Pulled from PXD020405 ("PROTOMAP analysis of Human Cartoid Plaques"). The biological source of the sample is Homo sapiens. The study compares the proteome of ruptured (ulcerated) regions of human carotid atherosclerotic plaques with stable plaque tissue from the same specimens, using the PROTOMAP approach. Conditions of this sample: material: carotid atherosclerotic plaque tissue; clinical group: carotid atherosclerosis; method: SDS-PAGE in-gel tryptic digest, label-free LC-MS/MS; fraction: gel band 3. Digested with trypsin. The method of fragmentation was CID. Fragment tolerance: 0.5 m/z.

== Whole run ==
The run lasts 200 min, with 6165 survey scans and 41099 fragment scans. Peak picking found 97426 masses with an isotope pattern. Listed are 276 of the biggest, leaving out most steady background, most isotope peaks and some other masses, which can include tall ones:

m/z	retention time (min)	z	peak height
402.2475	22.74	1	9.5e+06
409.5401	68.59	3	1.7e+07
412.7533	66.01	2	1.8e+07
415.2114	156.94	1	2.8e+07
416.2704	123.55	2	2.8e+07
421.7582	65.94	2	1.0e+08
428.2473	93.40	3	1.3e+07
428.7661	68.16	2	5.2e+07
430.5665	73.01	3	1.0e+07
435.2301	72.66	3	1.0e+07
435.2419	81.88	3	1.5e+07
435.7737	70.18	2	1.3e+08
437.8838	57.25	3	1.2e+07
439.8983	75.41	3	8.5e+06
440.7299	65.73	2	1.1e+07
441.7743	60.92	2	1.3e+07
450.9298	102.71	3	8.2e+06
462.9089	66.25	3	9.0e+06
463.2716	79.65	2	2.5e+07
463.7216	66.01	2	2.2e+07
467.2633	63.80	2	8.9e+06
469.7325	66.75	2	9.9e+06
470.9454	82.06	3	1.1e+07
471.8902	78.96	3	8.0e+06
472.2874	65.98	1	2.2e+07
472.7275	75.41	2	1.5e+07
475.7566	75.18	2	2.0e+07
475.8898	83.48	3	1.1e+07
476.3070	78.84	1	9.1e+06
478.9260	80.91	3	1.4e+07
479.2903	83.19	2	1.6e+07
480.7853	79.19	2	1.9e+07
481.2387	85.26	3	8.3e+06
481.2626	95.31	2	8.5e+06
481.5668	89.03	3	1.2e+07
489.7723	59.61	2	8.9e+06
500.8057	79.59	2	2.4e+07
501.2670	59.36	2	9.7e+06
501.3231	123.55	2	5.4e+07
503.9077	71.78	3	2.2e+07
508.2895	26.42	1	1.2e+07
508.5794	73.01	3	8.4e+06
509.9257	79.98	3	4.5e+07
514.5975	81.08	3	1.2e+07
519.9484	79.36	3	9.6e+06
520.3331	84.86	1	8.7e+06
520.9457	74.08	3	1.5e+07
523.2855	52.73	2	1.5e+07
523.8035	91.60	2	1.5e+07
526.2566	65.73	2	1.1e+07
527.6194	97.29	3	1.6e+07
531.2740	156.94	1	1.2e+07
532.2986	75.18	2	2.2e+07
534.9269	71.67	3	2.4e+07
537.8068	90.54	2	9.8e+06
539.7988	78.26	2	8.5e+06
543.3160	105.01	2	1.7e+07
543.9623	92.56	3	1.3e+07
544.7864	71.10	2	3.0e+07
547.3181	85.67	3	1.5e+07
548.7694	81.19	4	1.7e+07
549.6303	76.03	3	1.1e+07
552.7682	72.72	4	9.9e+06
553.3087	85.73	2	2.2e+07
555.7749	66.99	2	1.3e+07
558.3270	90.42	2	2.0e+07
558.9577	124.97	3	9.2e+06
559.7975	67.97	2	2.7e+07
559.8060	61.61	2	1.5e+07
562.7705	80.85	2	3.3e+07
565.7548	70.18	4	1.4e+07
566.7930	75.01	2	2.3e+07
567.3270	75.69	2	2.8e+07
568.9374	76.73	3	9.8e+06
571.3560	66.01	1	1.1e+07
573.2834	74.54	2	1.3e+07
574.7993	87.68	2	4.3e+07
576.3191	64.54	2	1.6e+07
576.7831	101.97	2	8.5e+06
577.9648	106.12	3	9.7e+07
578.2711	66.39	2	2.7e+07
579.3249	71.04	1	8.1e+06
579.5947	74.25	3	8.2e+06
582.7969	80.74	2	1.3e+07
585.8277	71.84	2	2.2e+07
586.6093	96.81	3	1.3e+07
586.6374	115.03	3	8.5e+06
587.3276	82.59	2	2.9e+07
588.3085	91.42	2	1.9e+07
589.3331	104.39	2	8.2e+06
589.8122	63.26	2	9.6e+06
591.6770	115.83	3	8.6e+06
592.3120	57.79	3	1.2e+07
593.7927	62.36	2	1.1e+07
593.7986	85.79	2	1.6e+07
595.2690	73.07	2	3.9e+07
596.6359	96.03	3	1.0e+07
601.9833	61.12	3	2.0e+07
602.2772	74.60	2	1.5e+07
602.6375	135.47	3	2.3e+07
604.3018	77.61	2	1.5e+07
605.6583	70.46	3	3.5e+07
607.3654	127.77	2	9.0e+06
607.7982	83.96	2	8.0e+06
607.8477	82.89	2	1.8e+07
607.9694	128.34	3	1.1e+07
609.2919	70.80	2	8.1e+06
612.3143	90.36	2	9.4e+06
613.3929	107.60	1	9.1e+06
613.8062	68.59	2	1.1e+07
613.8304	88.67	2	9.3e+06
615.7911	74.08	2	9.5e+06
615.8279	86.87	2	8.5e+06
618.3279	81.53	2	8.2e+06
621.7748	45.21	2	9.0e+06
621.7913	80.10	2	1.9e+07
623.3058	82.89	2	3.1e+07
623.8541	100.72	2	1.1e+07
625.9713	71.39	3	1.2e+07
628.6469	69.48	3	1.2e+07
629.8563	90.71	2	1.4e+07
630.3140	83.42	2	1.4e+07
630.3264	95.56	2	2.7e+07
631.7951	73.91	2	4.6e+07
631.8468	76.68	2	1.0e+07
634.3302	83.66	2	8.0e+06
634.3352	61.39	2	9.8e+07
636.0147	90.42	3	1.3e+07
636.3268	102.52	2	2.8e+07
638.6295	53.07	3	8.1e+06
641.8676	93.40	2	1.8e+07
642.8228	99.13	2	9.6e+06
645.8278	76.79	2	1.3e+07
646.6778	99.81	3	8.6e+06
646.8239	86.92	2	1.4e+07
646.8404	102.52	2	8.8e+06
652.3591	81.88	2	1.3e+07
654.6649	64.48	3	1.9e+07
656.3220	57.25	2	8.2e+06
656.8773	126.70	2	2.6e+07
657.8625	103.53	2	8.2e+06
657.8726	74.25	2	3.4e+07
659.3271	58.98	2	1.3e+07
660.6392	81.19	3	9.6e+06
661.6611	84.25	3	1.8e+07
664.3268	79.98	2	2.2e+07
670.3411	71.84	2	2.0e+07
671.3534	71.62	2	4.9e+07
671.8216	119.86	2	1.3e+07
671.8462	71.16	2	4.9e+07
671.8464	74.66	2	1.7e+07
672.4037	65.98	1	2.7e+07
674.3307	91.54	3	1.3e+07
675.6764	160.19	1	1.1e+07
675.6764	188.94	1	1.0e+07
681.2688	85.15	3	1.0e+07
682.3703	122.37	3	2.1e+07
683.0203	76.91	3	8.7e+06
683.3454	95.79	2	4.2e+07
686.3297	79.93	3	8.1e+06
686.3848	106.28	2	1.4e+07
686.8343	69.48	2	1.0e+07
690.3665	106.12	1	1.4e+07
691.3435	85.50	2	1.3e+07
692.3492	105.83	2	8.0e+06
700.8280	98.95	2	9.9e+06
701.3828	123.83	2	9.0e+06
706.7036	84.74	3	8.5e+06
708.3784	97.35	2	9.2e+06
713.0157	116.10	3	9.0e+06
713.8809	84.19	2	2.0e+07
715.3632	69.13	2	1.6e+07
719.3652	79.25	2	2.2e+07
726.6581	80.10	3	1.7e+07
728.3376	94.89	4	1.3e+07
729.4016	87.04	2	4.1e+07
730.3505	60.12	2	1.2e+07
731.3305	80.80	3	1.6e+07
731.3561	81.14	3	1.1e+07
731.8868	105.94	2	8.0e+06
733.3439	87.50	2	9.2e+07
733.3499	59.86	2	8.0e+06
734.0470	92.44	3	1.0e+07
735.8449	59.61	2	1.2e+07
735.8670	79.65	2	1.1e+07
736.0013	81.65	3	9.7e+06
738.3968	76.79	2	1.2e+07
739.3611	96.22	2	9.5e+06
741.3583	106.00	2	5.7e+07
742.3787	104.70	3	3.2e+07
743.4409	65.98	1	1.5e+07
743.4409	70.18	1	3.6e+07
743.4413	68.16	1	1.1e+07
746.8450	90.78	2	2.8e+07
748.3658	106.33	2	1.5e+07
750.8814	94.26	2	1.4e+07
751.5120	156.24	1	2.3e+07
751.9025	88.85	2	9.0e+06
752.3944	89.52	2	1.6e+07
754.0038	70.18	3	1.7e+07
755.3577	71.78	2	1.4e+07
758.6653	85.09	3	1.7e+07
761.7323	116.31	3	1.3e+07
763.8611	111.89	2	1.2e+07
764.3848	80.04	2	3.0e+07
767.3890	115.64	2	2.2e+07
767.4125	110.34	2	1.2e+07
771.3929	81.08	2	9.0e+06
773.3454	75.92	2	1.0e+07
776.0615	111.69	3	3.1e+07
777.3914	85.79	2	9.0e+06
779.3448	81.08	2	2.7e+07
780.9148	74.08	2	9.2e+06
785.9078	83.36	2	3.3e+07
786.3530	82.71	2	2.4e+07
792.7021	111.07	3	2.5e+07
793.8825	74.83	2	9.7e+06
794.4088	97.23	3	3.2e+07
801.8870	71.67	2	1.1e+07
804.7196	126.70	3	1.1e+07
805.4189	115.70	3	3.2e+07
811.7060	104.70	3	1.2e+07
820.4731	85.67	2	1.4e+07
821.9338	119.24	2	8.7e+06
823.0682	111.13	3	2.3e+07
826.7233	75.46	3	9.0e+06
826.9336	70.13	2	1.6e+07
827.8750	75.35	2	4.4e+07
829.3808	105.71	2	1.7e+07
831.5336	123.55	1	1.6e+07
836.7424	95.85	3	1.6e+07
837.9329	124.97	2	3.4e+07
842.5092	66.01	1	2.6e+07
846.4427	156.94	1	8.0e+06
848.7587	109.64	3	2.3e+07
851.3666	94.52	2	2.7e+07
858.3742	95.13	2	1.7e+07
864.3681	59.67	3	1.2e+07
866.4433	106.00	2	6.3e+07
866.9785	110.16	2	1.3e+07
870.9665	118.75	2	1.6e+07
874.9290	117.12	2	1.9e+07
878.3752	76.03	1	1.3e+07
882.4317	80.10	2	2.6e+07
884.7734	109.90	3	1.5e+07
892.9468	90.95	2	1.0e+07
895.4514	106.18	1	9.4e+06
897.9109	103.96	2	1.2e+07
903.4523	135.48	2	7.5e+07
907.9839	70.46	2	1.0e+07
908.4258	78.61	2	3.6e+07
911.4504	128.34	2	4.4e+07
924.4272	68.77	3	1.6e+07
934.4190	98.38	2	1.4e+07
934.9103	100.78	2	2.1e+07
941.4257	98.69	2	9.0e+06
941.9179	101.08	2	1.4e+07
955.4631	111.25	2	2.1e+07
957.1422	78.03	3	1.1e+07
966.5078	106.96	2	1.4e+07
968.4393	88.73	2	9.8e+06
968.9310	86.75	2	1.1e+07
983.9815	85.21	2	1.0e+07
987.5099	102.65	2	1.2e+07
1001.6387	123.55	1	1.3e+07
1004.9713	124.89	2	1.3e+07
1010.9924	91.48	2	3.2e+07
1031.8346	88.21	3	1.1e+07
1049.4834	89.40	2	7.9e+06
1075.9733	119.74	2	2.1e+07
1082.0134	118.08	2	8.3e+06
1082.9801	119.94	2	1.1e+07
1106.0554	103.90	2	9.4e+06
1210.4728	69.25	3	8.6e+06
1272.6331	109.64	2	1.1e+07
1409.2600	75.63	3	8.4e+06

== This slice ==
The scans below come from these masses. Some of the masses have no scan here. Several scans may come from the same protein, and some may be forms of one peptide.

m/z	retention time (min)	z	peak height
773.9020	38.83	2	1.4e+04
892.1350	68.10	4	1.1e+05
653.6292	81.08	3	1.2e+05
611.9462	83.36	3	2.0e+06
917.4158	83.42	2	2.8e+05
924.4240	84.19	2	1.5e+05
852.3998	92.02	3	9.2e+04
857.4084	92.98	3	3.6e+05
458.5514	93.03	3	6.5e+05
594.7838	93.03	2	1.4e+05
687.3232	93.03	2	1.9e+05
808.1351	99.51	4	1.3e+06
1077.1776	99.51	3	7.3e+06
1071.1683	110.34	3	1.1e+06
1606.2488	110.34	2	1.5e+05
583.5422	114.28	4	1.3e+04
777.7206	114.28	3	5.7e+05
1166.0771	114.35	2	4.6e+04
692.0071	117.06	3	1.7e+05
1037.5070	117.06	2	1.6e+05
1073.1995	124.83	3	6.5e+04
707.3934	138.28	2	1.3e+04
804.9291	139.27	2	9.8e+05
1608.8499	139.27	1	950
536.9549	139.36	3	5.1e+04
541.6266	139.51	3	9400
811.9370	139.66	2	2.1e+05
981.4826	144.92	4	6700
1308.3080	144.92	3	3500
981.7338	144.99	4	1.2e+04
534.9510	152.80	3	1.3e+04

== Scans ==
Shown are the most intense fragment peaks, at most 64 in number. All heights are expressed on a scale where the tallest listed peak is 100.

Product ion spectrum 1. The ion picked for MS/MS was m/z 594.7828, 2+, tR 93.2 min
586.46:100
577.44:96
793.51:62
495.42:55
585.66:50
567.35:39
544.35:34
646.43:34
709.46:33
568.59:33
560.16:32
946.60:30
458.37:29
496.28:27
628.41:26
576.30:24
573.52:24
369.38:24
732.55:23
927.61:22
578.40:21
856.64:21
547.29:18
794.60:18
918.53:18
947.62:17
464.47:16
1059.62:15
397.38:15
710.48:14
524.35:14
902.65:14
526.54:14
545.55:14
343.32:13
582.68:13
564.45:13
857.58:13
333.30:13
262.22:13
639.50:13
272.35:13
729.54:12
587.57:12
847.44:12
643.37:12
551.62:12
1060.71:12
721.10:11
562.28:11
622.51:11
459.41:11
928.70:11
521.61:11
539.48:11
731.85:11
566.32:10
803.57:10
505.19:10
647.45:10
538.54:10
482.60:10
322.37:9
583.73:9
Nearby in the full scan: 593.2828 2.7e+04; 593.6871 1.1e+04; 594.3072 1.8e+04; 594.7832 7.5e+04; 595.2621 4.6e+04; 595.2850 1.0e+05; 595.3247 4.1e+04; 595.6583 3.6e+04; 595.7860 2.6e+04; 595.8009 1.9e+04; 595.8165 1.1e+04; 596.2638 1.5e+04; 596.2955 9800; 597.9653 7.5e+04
ID: FNAFSYHFR (99%)
From: Peroxidasin homolog (PXDN, Q92626)
Assigned peaks: 262.22: b2, 322.37: y2, 333.30: b3, 464.47: y7²⁺, 521.61: y8²⁺, 567.35: b5, 585.66: prec-H2O²⁺, 622.51: y4, 709.46: y5, 710.48: y5+i, 856.64: y6, 857.58: y6+i, 927.61: y7, 928.70: y7+i

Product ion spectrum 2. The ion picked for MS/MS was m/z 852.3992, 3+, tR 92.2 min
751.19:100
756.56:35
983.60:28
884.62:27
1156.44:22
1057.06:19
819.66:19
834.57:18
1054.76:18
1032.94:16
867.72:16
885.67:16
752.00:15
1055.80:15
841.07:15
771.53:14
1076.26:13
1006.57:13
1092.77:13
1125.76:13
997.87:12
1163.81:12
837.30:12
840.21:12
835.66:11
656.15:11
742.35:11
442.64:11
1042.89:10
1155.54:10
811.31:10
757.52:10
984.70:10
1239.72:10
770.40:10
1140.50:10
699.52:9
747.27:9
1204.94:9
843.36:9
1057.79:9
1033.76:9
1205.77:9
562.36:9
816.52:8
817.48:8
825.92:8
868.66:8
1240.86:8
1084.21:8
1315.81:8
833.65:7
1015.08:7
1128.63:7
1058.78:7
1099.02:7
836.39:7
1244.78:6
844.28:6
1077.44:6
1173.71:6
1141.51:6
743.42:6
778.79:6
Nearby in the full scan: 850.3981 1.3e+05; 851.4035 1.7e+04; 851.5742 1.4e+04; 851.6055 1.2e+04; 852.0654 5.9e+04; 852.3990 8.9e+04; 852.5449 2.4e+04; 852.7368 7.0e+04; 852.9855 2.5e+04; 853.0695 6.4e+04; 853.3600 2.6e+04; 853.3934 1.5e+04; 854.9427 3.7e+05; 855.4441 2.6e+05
ID: unidentified

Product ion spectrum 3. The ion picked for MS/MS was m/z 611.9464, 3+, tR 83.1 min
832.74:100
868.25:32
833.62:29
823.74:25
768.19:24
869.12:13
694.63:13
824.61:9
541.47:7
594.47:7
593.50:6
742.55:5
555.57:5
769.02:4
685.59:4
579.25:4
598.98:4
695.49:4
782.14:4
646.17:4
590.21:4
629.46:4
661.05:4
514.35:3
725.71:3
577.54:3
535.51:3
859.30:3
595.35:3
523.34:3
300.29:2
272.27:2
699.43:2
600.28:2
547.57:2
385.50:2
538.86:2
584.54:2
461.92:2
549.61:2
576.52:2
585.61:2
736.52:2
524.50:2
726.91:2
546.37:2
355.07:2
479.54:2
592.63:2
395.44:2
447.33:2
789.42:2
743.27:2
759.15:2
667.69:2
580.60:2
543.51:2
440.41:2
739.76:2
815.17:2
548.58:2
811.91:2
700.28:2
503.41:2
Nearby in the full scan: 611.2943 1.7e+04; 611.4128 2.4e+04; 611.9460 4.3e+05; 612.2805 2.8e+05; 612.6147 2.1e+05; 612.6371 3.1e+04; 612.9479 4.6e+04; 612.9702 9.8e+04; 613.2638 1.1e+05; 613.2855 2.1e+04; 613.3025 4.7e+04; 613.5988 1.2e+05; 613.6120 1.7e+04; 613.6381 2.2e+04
ID: VAEFPHGYGSC[Carbamidomethyl]DEIPR (99%)
From: Peroxidasin homolog (PXDN, Q92626)
Assigned peaks: 300.29: b3, 523.34: b10²⁺, 629.46: y5, 694.63: y12²⁺, 768.19: y13²⁺, 823.74: y14-H2O²⁺ or y14-NH3²⁺, 832.74: y14²⁺, 868.25: y15²⁺

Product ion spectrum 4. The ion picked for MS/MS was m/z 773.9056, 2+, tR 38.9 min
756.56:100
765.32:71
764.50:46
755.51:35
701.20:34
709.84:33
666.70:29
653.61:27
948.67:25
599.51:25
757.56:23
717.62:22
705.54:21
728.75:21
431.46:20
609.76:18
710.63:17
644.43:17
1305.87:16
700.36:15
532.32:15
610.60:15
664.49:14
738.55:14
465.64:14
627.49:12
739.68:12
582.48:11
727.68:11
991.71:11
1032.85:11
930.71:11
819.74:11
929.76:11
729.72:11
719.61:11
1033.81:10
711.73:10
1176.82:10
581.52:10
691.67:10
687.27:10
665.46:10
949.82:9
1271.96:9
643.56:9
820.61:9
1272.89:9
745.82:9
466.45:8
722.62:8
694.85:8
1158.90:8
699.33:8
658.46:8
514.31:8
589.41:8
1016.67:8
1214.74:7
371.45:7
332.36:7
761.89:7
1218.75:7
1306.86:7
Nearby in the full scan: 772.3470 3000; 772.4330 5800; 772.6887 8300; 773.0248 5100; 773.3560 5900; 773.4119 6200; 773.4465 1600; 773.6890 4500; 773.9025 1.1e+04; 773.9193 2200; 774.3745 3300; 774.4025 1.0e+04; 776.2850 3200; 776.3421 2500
ID: no reliable match

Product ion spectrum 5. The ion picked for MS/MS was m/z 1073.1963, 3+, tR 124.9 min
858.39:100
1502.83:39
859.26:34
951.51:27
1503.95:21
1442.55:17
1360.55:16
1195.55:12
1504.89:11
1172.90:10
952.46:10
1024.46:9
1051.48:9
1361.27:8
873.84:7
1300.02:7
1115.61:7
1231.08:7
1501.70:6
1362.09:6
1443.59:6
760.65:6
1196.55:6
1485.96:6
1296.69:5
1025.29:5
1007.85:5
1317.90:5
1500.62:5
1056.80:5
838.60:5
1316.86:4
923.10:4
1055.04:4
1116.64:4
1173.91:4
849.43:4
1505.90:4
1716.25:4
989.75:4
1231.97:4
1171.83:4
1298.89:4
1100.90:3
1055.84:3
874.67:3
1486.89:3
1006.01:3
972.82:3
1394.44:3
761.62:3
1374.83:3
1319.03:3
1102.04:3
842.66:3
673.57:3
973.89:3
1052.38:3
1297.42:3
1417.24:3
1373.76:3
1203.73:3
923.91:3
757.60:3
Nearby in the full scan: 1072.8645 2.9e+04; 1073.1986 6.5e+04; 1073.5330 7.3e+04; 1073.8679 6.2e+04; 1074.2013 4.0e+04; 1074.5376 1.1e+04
ID: ANQAIQMAC[Carbamidomethyl]QSLGEPGC[Carbamidomethyl]TQ[Deamidated]AQVLSAATIVAK (80%); ANQAIQMAC[Carbamidomethyl]QSLGEPGC[Carbamidomethyl]TQAQ[Deamidated]VLSAATIVAK (10%)
From: Talin-1 (TLN1, Q9Y490)
Assigned peaks for the first candidate: 673.57: y7, 757.60: b7, 760.65: y8, 761.62: y8+i, 858.39: y17²⁺, 873.84: y9, 874.67: y9+i, 923.10: y18²⁺, 951.51: y19²⁺, 972.82: y10, 1100.90: y11, 1102.04: y11+i, 1171.83: y12, 1172.90: b22²⁺, 1195.55: y23²⁺, 1203.73: b11, 1296.69: y25²⁺, 1316.86: b12, 1360.55: y26²⁺, 1373.76: b13, 1442.55: b28-H2O²⁺, 1502.83: b14, 1503.95: b14+i

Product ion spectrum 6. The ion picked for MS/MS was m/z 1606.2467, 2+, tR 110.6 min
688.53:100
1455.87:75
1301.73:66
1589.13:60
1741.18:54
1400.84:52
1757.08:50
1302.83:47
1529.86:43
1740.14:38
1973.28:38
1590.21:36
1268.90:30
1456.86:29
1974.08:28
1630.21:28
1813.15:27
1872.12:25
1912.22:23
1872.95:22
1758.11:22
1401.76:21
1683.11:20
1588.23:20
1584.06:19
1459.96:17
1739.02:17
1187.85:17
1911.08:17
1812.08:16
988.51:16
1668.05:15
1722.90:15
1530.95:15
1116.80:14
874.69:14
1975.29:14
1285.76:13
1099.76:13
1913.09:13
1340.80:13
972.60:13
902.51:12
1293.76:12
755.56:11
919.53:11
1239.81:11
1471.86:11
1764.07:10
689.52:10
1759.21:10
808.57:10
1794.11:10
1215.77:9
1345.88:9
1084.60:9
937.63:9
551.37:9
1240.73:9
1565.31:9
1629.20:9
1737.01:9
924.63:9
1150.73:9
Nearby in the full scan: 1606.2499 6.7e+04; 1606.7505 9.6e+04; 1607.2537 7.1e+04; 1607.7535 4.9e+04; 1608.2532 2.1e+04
ID: [Gln->pyro-Glu]-QKQEEESLGQVTDQVEVNAQNSVPDEEAK (99%)
From: Caldesmon (CALD1, Q05682)
Assigned peaks: 688.53: y6, 689.52: y6+i, 755.56: b6, 874.69: y8, 937.63: b8-H2O, 988.51: y9, 1099.76: y10-NH3, 1116.80: y10, 1187.85: y11, 1239.81: b11, 1240.73: b11+i, 1293.76: y24²⁺, 1301.73: y12, 1302.83: y12+i, 1340.80: b12, 1400.84: y13, 1401.76: y13+i, 1455.87: b13, 1456.86: b13+i, 1529.86: y14, 1530.95: y14+i, 1584.06: b14, 1629.20: y15, 1683.11: b15, 1739.02: y16-H2O, 1757.08: y16, 1758.11: y16+i, 1794.11: b16-H2O, 1812.08: b16, 1872.12: y17, 1872.95: y17+i, 1911.08: b17, 1912.22: b17+i, 1973.28: y18, 1974.08: y18+i

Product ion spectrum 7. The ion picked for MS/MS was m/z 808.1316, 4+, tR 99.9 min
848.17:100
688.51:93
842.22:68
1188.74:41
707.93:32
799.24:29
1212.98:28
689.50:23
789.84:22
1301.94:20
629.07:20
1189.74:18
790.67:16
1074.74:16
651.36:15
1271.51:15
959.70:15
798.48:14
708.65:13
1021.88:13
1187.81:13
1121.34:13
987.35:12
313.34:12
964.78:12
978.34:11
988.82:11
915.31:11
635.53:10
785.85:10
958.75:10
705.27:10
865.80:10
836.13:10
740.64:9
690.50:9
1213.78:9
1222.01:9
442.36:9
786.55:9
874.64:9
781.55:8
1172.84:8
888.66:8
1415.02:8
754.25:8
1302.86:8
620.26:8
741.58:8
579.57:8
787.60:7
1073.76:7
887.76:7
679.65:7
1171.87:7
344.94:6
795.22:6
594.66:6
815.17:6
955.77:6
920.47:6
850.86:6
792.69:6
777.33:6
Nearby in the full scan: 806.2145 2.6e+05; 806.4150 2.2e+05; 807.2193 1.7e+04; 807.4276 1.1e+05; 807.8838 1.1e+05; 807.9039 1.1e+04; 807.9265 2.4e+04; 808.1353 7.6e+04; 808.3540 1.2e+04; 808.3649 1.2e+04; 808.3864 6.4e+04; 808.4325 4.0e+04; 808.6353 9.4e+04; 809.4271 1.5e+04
ID: Q[Deamidated]KQEEESLGQVTDQVEVNAQNSVPDEEAK (35%); QKQEEESLGQVTDQ[Deamidated]VEVNAQNSVPDEEAK (20%); QKQEEESLGQ[Deamidated]VTDQVEVNAQNSVPDEEAK (15%); QKQ[Deamidated]EEESLGQVTDQVEVNAQNSVPDEEAK (5%); something unlisted (25%)
From: Caldesmon (CALD1, Q05682), if the peptide is right
Assigned peaks for the first candidate: 344.94: y6²⁺, 594.66: y11²⁺, 688.51: y6, 689.50: y6+i, 792.69: b14-H2O²⁺, 815.17: y15²⁺, 842.22: b15-H2O²⁺, 874.64: y8, 955.77: b8-H2O, 978.34: y18-H2O²⁺, 987.35: y18²⁺, 988.82: y9, 1187.81: y11, 1301.94: y12, 1302.86: y12+i

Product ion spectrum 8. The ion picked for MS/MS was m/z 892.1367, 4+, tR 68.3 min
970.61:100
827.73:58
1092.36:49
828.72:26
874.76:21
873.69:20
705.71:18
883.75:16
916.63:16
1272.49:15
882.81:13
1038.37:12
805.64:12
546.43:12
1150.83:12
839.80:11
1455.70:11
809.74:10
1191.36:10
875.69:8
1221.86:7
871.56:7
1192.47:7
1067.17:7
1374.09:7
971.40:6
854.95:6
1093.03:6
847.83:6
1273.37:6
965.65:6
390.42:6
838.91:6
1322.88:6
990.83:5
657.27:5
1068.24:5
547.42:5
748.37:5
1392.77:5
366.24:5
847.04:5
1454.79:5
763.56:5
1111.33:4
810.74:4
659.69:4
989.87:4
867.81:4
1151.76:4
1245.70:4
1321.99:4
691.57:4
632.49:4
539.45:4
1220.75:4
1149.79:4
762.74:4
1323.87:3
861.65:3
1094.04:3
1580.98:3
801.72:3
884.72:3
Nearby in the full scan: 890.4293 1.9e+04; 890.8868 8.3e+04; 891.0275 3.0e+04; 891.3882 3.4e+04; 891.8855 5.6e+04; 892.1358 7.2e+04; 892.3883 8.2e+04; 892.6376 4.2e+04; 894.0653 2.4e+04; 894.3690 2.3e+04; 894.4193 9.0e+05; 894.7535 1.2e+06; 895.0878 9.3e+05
ID: C[Carbamidomethyl]PVKFDDTSDDEQESGDGSDNLNQENFDKEK as its M+3 isotope (35%); something unlisted (65%)
From: Zinc finger and BTB domain-containing protein 41 (ZBTB41, Q5SVQ8), if the peptide is right
Assigned peaks: 632.49: b5, 705.71: b12²⁺, 1093.03: b20²⁺

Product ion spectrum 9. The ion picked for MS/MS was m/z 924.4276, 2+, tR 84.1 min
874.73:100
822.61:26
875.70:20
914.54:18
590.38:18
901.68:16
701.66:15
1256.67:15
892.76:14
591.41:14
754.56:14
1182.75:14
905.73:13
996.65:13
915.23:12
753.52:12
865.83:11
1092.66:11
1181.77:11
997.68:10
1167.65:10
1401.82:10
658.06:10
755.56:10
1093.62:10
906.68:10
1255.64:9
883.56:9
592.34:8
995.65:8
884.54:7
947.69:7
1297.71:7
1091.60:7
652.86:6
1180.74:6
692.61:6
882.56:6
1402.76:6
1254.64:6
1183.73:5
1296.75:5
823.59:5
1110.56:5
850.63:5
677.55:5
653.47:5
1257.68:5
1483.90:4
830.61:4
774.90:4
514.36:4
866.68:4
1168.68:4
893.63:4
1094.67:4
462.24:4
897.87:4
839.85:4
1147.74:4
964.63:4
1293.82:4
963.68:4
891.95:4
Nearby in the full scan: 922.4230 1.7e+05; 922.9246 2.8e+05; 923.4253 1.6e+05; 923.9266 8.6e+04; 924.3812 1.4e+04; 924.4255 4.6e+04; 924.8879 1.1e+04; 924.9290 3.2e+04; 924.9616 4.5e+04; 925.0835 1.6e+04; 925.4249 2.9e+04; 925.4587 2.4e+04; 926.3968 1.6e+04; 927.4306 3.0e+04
ID: unknown

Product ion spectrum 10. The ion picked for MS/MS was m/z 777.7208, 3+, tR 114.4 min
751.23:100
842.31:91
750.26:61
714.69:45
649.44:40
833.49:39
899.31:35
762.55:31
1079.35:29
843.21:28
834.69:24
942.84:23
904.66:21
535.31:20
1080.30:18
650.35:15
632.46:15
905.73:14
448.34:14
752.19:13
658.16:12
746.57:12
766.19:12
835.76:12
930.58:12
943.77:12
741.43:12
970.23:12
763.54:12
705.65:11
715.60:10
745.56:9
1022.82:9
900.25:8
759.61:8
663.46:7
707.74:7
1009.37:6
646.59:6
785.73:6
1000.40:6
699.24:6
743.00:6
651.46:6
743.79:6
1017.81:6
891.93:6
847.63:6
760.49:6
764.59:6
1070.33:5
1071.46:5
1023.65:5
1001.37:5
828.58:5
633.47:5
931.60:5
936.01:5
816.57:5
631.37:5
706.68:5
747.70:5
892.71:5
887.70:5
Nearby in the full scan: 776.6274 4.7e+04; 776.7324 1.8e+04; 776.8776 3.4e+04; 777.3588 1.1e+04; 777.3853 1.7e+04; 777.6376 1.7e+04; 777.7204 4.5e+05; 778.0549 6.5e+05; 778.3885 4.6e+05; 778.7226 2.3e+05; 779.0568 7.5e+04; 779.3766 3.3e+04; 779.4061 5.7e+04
ID: DKAPGQLEC[Carbamidomethyl]E[Methyl]TAIAALNSC[Carbamidomethyl]LR (40%); DKAPGQLE[Methyl]C[Carbamidomethyl]ETAIAALNSC[Carbamidomethyl]LR (20%); D[Methyl]KAPGQLEC[Carbamidomethyl]ETAIAALNSC[Carbamidomethyl]LR (20%); DK[Methyl]APGQLEC[Carbamidomethyl]ETAIAALNSC[Carbamidomethyl]LR (5%); something unlisted (15%)
From: Talin-1 (TLN1, Q9Y490)
Assigned peaks for the first candidate: 448.34: y3, 535.31: y4, 631.37: y5-H2O, 649.44: y5, 650.35: y5+i, 658.16: b12²⁺ or y12-H2O²⁺, 705.65: b13-H2O²⁺, 714.69: b13²⁺, 750.26: b14²⁺, 762.55: y6, 763.54: y6+i, 785.73: b15²⁺, 833.49: y7, 842.31: b16²⁺, 899.31: b17²⁺, 904.66: y8, 905.73: y8+i, 942.84: b18²⁺, 1022.82: b19²⁺, 1079.35: b20²⁺

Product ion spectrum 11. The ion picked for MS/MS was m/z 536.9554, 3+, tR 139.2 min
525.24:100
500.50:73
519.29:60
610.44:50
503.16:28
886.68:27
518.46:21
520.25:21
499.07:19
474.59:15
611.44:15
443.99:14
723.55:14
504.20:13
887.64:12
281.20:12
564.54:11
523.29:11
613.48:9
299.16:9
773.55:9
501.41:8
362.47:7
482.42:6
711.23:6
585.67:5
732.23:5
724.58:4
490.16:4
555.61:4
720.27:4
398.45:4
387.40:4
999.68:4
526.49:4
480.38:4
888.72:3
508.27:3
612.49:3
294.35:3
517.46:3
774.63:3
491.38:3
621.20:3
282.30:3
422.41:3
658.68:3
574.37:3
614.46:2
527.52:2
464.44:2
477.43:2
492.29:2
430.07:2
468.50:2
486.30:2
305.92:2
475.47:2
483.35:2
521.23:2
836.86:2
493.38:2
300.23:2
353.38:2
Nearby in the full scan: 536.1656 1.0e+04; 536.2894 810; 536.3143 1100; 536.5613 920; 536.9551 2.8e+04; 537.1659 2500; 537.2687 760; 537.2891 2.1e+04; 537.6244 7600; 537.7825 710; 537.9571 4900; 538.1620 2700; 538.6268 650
ID: LGPTLMC[Carbamidomethyl]LLSTQFK (99%)
From: Peroxidasin homolog (PXDN, Q92626)
Assigned peaks: 294.35: y2, 387.40: b7²⁺, 422.41: y3, 443.99: b8²⁺, 464.44: b5-H2O, 482.42: b5, 483.35: b5+i, 499.07: y8²⁺, 500.50: b9²⁺, 523.29: y4, 564.54: y9²⁺, 610.44: y5, 611.44: y5+i, 613.48: b6, 614.46: b6+i, 723.55: y6, 724.58: y6+i, 773.55: b7, 774.63: b7+i, 886.68: b8, 887.64: b8+i, 999.68: b9

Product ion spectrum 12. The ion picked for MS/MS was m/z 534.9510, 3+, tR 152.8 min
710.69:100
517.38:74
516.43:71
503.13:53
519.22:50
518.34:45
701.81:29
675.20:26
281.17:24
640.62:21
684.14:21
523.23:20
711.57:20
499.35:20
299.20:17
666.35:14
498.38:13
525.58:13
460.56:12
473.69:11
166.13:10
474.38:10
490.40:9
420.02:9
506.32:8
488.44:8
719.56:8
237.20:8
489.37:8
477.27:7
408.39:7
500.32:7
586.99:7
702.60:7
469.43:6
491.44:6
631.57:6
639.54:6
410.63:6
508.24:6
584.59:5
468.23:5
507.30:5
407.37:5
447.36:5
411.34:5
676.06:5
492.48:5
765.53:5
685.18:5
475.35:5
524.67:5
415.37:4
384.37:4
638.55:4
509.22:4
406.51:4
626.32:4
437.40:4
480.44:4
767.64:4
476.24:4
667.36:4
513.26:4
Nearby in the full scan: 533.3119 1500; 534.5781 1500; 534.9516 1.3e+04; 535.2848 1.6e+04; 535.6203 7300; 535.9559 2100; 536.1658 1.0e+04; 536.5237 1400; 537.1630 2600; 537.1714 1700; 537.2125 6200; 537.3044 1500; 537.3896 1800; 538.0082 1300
ID: AATAPLLEAVDNLSAF (80%); something unlisted (20%)
From: Talin-1 (TLN1, Q9Y490), if the peptide is right
Assigned peaks: 166.13: y1, 237.20: y2, 420.02: b9²⁺, 437.40: y4, 460.56: b10-H2O²⁺, 638.55: b7, 640.62: b13²⁺, 666.35: y6, 667.36: y6+i, 684.14: b14²⁺, 710.69: b15-H2O²⁺, 765.53: y7

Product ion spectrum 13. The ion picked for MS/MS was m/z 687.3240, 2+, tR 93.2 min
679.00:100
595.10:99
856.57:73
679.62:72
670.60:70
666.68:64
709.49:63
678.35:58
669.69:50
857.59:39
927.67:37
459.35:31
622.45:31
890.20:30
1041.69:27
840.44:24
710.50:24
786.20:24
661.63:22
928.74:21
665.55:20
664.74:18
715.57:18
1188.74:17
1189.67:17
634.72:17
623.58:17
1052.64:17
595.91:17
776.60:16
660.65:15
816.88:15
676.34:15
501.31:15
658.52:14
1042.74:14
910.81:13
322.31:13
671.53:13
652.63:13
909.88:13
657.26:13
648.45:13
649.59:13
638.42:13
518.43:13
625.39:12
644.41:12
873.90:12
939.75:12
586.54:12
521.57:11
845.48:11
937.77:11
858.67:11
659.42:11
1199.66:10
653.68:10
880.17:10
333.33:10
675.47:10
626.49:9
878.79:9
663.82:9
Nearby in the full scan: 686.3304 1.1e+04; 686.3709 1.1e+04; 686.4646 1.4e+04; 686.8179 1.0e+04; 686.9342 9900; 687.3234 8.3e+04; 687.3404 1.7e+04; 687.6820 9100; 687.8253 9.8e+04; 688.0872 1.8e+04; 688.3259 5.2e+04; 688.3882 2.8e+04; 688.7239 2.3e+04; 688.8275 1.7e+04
Against scan 1, the neutral mass is about 185.08 Da heavier. The two peak together, so the shorter may have broken off the longer in the ion source. Shared peaks include scan 1's y2, y4, y5, y6, y7 and y8²⁺. Moved by the same mass: scan 1's b3 to 518.43 (b5 here).
ID: GQFNAFSYHFR (99%)
From: Peroxidasin homolog (PXDN, Q92626)
Assigned peaks: 322.31: y2, 333.33: b3, 459.35: y3, 501.31: b5-NH3, 518.43: b5, 521.57: y8²⁺, 595.10: y9²⁺, 622.45: y4, 623.58: y4+i, 648.45: b6-NH3, 665.55: b6, 678.35: prec-H2O²⁺, 709.49: y5, 710.50: y5+i, 856.57: y6, 857.59: y6+i, 927.67: y7, 928.74: y7+i, 1041.69: y8, 1042.74: y8+i, 1052.64: b9, 1188.74: y9, 1199.66: b10

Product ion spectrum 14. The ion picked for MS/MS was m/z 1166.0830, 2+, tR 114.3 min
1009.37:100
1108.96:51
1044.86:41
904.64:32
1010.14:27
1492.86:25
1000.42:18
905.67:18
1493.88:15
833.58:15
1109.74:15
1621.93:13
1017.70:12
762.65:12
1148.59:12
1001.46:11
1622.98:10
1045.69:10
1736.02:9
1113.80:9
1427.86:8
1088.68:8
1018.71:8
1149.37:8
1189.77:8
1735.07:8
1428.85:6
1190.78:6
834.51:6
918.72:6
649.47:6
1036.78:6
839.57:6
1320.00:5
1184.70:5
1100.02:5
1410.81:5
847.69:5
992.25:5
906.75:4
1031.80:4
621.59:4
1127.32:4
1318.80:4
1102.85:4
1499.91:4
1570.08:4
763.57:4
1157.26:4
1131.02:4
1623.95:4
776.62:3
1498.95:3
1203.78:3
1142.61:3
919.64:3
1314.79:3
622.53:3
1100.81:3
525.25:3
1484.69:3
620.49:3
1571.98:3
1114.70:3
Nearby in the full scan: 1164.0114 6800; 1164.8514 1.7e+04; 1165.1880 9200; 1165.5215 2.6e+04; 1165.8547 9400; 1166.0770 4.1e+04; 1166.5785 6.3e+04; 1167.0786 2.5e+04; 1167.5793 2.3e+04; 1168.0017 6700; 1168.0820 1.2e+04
ID: DKAPGQLEC[Propionamide]ETAIAALNSC[Carbamidomethyl]LR (90%)
From: Talin-1 (TLN1, Q9Y490)
Assigned peaks: 649.47: y5, 762.65: y6, 763.57: y6+i, 833.58: y7, 834.51: y7+i, 839.57: b8, 904.64: y8, 905.67: y8+i, 1009.37: y18²⁺, 1017.70: y9, 1018.71: y9+i, 1044.86: y19²⁺, 1088.68: y10, 1108.96: y20²⁺, 1142.61: b10, 1157.26: prec-H2O²⁺, 1189.77: y11, 1190.78: y11+i, 1314.79: b12, 1318.80: y12, 1410.81: b13-NH3, 1427.86: b13, 1428.85: b13+i, 1492.86: y13, 1493.88: y13+i, 1498.95: b14, 1499.91: b14+i, 1621.93: y14, 1622.98: y14+i, 1735.07: y15, 1736.02: y15+i

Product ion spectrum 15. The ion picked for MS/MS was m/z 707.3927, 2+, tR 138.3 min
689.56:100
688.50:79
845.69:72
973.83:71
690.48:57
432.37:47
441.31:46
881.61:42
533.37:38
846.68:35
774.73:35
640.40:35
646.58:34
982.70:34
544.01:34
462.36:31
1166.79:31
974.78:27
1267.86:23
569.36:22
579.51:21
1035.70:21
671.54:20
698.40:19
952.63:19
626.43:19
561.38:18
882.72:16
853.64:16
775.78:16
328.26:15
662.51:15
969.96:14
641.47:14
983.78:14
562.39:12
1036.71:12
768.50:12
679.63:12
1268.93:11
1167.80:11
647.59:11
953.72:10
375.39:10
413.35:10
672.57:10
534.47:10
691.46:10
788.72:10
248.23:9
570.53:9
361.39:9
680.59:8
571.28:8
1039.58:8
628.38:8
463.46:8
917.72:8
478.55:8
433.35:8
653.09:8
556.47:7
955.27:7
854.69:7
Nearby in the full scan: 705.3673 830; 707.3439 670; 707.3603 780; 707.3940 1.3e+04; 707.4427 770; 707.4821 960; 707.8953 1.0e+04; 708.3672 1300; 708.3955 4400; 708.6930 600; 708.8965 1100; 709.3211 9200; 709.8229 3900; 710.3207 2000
ID: C[Pyro-carbamidomethyl]LALQAQITALTK (70%); something unlisted (30%)
From: FK506-binding protein 15 (FKBP15, Q5T1M5), if the peptide is right
Assigned peaks: 248.23: y2, 328.26: b3, 361.39: y3, 413.35: a4, 432.37: y4, 433.35: y4+i, 441.31: b4, 478.55: y9-H2O²⁺, 533.37: y5, 534.47: y5+i, 544.01: y10²⁺, 569.36: b5, 570.53: b5+i, 579.51: y11²⁺, 628.38: y6-H2O, 640.40: b6, 641.47: b6+i, 646.58: y6, 647.59: y6+i, 698.40: prec-H2O²⁺, 768.50: b7, 774.73: y7, 775.78: y7+i, 845.69: y8, 846.68: y8+i, 853.64: a8, 881.61: b8, 882.72: b8+i, 973.83: y9, 974.78: y9+i, 982.70: b9, 983.78: b9+i, 1035.70: b10-H2O, 1166.79: b11, 1167.80: b11+i, 1267.86: b12, 1268.93: b12+i

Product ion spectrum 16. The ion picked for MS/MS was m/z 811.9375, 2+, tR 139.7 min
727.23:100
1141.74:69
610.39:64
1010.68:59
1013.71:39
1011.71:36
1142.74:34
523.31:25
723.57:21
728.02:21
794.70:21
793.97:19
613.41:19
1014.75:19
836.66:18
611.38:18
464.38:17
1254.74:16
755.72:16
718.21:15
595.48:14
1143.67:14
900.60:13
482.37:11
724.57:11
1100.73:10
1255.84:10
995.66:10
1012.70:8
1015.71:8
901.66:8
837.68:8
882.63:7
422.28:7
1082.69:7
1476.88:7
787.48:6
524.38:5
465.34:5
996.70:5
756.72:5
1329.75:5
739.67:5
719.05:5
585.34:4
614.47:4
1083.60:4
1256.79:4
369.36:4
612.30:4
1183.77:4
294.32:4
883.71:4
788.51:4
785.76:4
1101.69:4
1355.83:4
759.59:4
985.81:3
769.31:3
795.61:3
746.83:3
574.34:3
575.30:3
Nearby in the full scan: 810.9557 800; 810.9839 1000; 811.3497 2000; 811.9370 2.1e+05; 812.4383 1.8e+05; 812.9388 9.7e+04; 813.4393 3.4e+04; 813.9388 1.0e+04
Relative to scan 11, the neutral mass is about 14.02 Da heavier. Recurring here: that scan's b5, b6, y2, y3, y4, y5 and y6. Moved by the same mass: scan 11's b7 to 787.48, b8 to 900.60, b9 to 1013.71.
ID: LGPTLMC[Propionamide]LLSTQFK (90%)
From: Peroxidasin homolog (PXDN, Q92626)
Assigned peaks: 294.32: y2, 369.36: b4, 422.28: y3, 464.38: b5-H2O, 465.34: b5-H2O+i, 482.37: b5, 523.31: y4, 524.38: y4+i, 595.48: b6-H2O, 610.39: y5, 611.38: y5+i, 613.41: b6, 614.47: b6+i, 718.21: y12-H2O²⁺, 723.57: y6, 724.57: y6+i, 727.23: y12²⁺, 755.72: y13²⁺, 759.59: a7, 787.48: b7, 788.51: b7+i, 836.66: y7, 837.68: y7+i, 882.63: b8-H2O, 883.71: b8-H2O+i, 900.60: b8, 901.66: b8+i, 995.66: b9-H2O, 996.70: b9-H2O+i, 1010.68: y8, 1011.71: y8+i, 1013.71: b9, 1014.75: b9+i, 1082.69: b10-H2O, 1083.60: b10-H2O+i, 1100.73: b10, 1101.69: b10+i, 1141.74: y9, 1142.74: y9+i, 1183.77: b11-H2O, 1254.74: y10, 1255.84: y10+i, 1329.75: b12, 1355.83: y11, 1476.88: b13

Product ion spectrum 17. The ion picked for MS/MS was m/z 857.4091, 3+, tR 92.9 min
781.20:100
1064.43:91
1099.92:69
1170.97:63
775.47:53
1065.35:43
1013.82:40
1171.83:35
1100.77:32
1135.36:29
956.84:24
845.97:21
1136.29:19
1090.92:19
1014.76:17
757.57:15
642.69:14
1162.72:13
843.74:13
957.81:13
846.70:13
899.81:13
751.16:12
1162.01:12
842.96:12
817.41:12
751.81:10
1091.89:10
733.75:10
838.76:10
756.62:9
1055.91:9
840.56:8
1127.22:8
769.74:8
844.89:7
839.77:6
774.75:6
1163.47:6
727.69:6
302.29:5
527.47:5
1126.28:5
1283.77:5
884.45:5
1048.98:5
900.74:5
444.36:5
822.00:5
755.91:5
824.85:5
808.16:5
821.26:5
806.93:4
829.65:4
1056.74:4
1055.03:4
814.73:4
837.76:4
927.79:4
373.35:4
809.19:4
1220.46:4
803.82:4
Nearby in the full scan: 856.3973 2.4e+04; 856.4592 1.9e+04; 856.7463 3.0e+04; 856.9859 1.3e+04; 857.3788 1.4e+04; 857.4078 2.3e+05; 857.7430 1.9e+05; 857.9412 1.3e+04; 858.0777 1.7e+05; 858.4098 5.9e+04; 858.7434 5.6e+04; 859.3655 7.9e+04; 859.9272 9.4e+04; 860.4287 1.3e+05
ID: MVAAATNNLC[Carbamidomethyl]E[Methyl]AANAAVQGHASQEK (55%); MVAAATNNLC[Carbamidomethyl]EAANAAVQGHASQE[Methyl]K (15%); something unlisted (30%)
From: Talin-1 (TLN1, Q9Y490), if the peptide is right
Assigned peaks for the first candidate: 302.29: b3, 373.35: b4, 444.36: b5, 733.75: y21³⁺, 781.20: y23³⁺, 842.96: y16²⁺, 843.74: b17²⁺, 884.45: y8, 899.81: y17²⁺, 956.84: y18²⁺, 1013.82: y19²⁺, 1055.03: y20-H2O²⁺, 1064.43: y20²⁺, 1099.92: y21²⁺, 1135.36: y22²⁺, 1162.01: y23-NH3²⁺ or y23-H2O²⁺, 1170.97: y23²⁺

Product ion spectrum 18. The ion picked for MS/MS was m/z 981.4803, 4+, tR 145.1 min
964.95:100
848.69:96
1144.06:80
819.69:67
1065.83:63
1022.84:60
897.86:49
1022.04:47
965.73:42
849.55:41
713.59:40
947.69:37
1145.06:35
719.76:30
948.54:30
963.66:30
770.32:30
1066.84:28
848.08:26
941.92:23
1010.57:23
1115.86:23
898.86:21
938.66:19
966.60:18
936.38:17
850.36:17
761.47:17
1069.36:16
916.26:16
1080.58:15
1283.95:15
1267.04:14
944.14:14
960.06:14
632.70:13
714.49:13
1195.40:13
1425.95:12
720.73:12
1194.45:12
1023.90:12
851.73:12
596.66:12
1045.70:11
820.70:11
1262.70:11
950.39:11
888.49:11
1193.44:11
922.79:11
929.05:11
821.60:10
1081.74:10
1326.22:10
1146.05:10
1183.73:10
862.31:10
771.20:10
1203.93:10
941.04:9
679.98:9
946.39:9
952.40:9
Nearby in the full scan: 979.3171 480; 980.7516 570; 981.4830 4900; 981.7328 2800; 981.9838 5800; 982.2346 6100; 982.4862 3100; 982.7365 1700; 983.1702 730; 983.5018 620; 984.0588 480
ID: ALC[Carbamidomethyl]GFTEAAAQAAYLVGVSDPNSQAGQQGLVEPTQFAR (90%)
From: Talin-1 (TLN1, Q9Y490)
Assigned peaks: 719.76: y6, 720.73: y6+i, 761.47: b7-H2O, 848.69: y7, 849.55: y7+i, 916.26: y17²⁺, 947.69: y8, 964.95: y18²⁺, 1022.04: y19²⁺, 1065.83: y20²⁺, 1144.06: y22²⁺, 1193.44: y23²⁺, 1262.70: b13, 1425.95: b14

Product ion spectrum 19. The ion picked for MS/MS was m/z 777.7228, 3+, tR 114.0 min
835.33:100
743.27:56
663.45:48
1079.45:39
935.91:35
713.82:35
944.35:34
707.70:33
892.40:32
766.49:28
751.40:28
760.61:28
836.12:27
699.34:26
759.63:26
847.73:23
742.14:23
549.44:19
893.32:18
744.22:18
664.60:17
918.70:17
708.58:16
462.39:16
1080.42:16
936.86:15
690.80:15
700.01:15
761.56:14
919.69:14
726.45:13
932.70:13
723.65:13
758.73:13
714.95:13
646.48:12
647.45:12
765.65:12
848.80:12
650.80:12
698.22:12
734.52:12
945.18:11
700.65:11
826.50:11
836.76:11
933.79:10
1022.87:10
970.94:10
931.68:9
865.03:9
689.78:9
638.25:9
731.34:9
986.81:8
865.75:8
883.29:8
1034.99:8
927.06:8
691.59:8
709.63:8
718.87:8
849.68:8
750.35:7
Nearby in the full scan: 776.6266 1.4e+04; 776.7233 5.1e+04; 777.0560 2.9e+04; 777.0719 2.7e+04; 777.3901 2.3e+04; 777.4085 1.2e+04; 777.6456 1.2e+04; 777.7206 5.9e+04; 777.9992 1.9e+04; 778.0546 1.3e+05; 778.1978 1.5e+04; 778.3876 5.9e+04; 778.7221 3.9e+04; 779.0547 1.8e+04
ID: DKAPGQLEC[Carbamidomethyl]ETAIAALNSC[Propionamide]LR (30%); something unlisted (70%)
From: Talin-1 (TLN1, Q9Y490), if the peptide is right
Assigned peaks: 462.39: y3, 549.44: y4, 646.48: y5-NH3, 663.45: y5, 664.60: y5+i, 707.70: b13²⁺, 743.27: b14²⁺, 835.33: b16²⁺, 892.40: b17²⁺, 918.70: y8, 935.91: b18²⁺, 1022.87: b19²⁺, 1079.45: b20²⁺

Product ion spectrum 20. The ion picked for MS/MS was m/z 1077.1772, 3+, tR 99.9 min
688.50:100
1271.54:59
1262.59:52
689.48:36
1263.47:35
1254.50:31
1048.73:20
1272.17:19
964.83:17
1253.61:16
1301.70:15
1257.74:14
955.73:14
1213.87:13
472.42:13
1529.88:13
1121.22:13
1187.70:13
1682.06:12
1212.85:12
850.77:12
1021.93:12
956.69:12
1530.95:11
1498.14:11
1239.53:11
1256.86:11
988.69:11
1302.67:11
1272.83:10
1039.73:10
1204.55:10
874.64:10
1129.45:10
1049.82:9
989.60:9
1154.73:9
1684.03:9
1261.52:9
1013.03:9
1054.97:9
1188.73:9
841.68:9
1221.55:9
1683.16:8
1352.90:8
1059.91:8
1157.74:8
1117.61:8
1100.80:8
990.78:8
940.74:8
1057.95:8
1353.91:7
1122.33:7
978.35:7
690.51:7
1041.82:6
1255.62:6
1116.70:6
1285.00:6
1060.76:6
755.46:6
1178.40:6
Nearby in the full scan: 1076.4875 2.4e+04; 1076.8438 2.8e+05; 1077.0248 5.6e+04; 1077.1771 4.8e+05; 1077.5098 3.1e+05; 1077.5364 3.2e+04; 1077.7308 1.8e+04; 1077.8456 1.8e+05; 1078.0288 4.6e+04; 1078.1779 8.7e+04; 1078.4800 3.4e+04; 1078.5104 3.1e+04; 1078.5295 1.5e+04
ID: QKQEEESLGQVTDQVEVNAQNSVPDEEAK as its M+1 isotope (20%); QKQEEESLGQVTDQ[Deamidated]VEVNAQNSVPDEEAK (20%); QKQEEESLGQ[Deamidated]VTDQVEVNAQNSVPDEEAK (15%); Q[Deamidated]KQEEESLGQVTDQVEVNAQNSVPDEEAK (10%); something unlisted (35%)
From: Caldesmon (CALD1, Q05682), if the peptide is right
Assigned peaks for the first candidate: 688.50: y6, 689.48: y6+i, 755.46: b6-NH3, 841.68: b15-H2O²⁺ or b7-H2O, 850.77: b15²⁺, 874.64: y8, 955.73: b17-H2O²⁺ or b8-NH3, 964.83: b17²⁺, 988.69: y9, 1021.93: b18²⁺, 1100.80: y20²⁺, 1116.70: y10, 1121.22: b20²⁺, 1129.45: y21²⁺, 1157.74: b10, 1178.40: b21²⁺, 1187.70: y11, 1188.73: y11+i, 1212.85: b22-H2O²⁺, 1221.55: b22²⁺, 1256.86: b11, 1262.59: b23-H2O²⁺ or b23-NH3²⁺, 1271.54: b23²⁺, 1301.70: y12, 1302.67: y12+i, 1529.88: y14, 1530.95: y14+i

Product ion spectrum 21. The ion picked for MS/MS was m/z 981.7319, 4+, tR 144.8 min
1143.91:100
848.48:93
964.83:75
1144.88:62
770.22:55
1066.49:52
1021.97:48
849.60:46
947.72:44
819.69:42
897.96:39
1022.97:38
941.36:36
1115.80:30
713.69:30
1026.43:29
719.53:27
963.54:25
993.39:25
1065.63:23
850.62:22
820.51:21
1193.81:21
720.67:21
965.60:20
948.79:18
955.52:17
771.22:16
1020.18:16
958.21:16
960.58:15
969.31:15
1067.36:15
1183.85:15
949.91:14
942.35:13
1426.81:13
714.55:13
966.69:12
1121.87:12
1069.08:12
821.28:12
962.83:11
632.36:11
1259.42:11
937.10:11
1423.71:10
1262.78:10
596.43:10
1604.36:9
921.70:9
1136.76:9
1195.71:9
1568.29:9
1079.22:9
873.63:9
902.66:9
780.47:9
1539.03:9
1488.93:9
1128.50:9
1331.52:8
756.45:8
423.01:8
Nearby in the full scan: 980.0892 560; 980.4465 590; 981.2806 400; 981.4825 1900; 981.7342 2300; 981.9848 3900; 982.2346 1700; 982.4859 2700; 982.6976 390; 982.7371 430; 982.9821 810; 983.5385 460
Compared with scan 18, this peptide measures about 1.01 Da heavier. The peaks in common include scan 18's y6, y7, y8, y18²⁺, y19²⁺, y20²⁺ and y22²⁺.
ID: ALC[Carbamidomethyl]GFTEAAAQ[Deamidated]AAYLVGVSDPNSQAGQQGLVEPTQFAR (50%); something unlisted (50%)
From: Talin-1 (TLN1, Q9Y490), if the peptide is right
Assigned peaks: 632.36: b6-H2O or b13²⁺, 719.53: y6, 848.48: y7, 849.60: y7+i, 921.70: b9, 941.36: b19²⁺, 947.72: y8, 948.79: y8+i, 964.83: y18²⁺, 1021.97: y19²⁺, 1065.63: y20²⁺, 1143.91: y22²⁺, 1331.52: y25²⁺ or b27-H2O²⁺, 1426.81: b14, 1539.03: b31²⁺

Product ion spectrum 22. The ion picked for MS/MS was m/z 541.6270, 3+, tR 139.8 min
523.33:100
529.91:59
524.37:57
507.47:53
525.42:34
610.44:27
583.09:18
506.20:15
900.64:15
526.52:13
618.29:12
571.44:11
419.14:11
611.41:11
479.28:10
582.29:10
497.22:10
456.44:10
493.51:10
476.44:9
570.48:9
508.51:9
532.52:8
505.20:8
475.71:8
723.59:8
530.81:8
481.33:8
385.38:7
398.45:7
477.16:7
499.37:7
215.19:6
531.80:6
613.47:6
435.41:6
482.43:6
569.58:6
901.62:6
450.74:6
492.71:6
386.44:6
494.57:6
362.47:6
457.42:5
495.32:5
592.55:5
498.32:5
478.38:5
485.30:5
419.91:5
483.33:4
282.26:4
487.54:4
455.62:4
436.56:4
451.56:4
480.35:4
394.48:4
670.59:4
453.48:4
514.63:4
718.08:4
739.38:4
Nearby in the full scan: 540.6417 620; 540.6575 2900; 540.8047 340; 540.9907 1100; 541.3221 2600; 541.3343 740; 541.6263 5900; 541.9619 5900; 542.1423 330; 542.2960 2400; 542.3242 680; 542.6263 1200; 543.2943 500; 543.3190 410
ID: LGPTLMC[Propionamide]LLSTQFK (40%); something unlisted (60%)
From: Peroxidasin homolog (PXDN, Q92626), if the peptide is right
Assigned peaks: 419.14: y7²⁺, 506.20: y8²⁺ or y4-NH3, 507.47: b9²⁺, 523.33: y4, 571.44: y9²⁺, 610.44: y5, 611.41: y5+i, 613.47: b6, 723.59: y6, 900.64: b8, 901.62: b8+i

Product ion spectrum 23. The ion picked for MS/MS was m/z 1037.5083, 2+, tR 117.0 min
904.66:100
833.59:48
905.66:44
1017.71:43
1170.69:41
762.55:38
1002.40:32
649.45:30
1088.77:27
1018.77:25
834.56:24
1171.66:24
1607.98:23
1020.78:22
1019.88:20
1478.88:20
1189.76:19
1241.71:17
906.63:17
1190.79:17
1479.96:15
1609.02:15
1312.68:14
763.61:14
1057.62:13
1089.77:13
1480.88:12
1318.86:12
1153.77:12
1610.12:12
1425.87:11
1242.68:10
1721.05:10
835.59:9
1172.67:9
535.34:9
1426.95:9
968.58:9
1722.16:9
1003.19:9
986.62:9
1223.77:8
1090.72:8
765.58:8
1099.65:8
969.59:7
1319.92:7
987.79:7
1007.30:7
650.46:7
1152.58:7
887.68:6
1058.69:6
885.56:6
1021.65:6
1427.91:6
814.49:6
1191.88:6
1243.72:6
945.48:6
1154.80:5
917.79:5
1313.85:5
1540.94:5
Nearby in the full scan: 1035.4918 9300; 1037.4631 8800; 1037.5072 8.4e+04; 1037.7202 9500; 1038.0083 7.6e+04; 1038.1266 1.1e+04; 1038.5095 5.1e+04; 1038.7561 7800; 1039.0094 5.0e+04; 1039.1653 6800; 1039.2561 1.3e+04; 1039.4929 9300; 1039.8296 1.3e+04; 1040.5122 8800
Relative to scan 14, this peptide measures about 257.15 Da lighter. Shared peaks include that scan's y5, y6, y7, y8, y9, y10, y11 and y12. Shifted by that mass: scan 14's b10 to 885.56 (b8 here), b12 to 1057.62 (b10 here), b13 to 1170.69 (b11 here), b14 to 1241.71 (b12 here).
ID: APGQLEC[Carbamidomethyl]ETAIAALNSC[Carbamidomethyl]LR (99%)
From: Talin-1 (TLN1, Q9Y490)
Assigned peaks: 535.34: y4, 649.45: y5, 650.46: y5+i, 762.55: y6, 763.61: y6+i, 833.59: y7, 834.56: y7+i, 885.56: b8, 887.68: y8-NH3, 904.66: y8, 905.66: y8+i, 968.58: b9-H2O, 986.62: b9, 1002.40: y18²⁺, 1017.71: y9, 1018.77: y9+i, 1057.62: b10, 1058.69: b10+i, 1088.77: y10, 1089.77: y10+i, 1152.58: b11-H2O, 1153.77: b11-NH3, 1154.80: b11-NH3+i, 1170.69: b11, 1171.66: b11+i, 1189.76: y11, 1190.79: y11+i, 1223.77: b12-H2O, 1241.71: b12, 1242.68: b12+i, 1312.68: b13, 1313.85: b13+i, 1318.86: y12, 1319.92: y12+i, 1425.87: b14, 1426.95: b14+i, 1478.88: y13, 1479.96: y13+i, 1607.98: y14, 1609.02: y14+i, 1721.05: y15, 1722.16: y15+i

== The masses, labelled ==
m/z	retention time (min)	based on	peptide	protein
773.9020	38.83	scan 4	not assigned	-
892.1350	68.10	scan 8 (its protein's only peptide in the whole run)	C[Carbamidomethyl]PVKFDDTSDDEQESGDGSDNLNQENFDKEK as its M+3 isotope (only a guess)	ZBTB41, if the peptide is right (rests on one peptide)
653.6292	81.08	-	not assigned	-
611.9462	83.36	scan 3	VAEFPHGYGSC[Carbamidomethyl]DEIPR	PXDN
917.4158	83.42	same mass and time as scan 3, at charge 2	VAEFPHGYGSC[Carbamidomethyl]DEIPR	PXDN
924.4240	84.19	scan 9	not assigned	-
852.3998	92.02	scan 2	not assigned	-
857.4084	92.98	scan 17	MVAAATNNLC[Carbamidomethyl]E[Methyl]AANAAVQGHASQEK (uncertain)	TLN1, if the peptide is right
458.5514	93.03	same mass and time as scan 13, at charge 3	GQFNAFSYHFR	PXDN
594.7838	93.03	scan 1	FNAFSYHFR	PXDN
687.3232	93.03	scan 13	GQFNAFSYHFR	PXDN
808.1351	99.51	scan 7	Q[Deamidated]KQEEESLGQVTDQVEVNAQNSVPDEEAK (only a guess)	CALD1, if the peptide is right
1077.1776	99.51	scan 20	QKQEEESLGQVTDQVEVNAQNSVPDEEAK as its M+1 isotope (only a guess)	CALD1, if the peptide is right
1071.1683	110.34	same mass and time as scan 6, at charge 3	[Gln->pyro-Glu]-QKQEEESLGQVTDQVEVNAQNSVPDEEAK	CALD1
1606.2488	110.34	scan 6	[Gln->pyro-Glu]-QKQEEESLGQVTDQVEVNAQNSVPDEEAK	CALD1
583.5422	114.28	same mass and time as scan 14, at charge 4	DKAPGQLEC[Propionamide]ETAIAALNSC[Carbamidomethyl]LR	TLN1
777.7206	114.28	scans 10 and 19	DKAPGQLEC[Carbamidomethyl]E[Methyl]TAIAALNSC[Carbamidomethyl]LR (site uncertain)	TLN1
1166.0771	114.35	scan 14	DKAPGQLEC[Propionamide]ETAIAALNSC[Carbamidomethyl]LR	TLN1
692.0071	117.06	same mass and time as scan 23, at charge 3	APGQLEC[Carbamidomethyl]ETAIAALNSC[Carbamidomethyl]LR	TLN1
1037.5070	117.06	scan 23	APGQLEC[Carbamidomethyl]ETAIAALNSC[Carbamidomethyl]LR	TLN1
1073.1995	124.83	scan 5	ANQAIQMAC[Carbamidomethyl]QSLGEPGC[Carbamidomethyl]TQ[Deamidated]AQVLSAATIVAK (site uncertain)	TLN1
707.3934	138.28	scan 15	C[Pyro-carbamidomethyl]LALQAQITALTK (uncertain)	FKBP15, if the peptide is right
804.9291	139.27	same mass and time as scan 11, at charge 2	LGPTLMC[Carbamidomethyl]LLSTQFK	PXDN
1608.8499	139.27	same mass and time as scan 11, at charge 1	LGPTLMC[Carbamidomethyl]LLSTQFK	PXDN
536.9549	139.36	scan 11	LGPTLMC[Carbamidomethyl]LLSTQFK	PXDN
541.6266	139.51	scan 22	LGPTLMC[Propionamide]LLSTQFK (only a guess)	PXDN, if the peptide is right
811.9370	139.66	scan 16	LGPTLMC[Propionamide]LLSTQFK	PXDN
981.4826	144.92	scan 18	ALC[Carbamidomethyl]GFTEAAAQAAYLVGVSDPNSQAGQQGLVEPTQFAR	TLN1
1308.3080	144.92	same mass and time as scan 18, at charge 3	ALC[Carbamidomethyl]GFTEAAAQAAYLVGVSDPNSQAGQQGLVEPTQFAR	TLN1
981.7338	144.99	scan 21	ALC[Carbamidomethyl]GFTEAAAQ[Deamidated]AAYLVGVSDPNSQAGQQGLVEPTQFAR (uncertain)	TLN1, if the peptide is right
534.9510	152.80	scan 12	AATAPLLEAVDNLSAF (uncertain)	TLN1, if the peptide is right

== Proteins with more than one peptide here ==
- Scans 1, 3, 11, 13 and 16: 4 peptides of Peroxidasin homolog (PXDN, Q92626). These scans cover residues 1228-1241, 1291-1306 and 1323-1333 of its 1479 residues. Scan 22 may belong here too.
- Scans 5, 10, 14, 18 and 23: 4 peptides of Talin-1 (TLN1, Q9Y490). These scans cover residues 1432-1500 and 1653-1673 of its 2541 residues. Scans 12, 17, 19 and 21 may belong here too.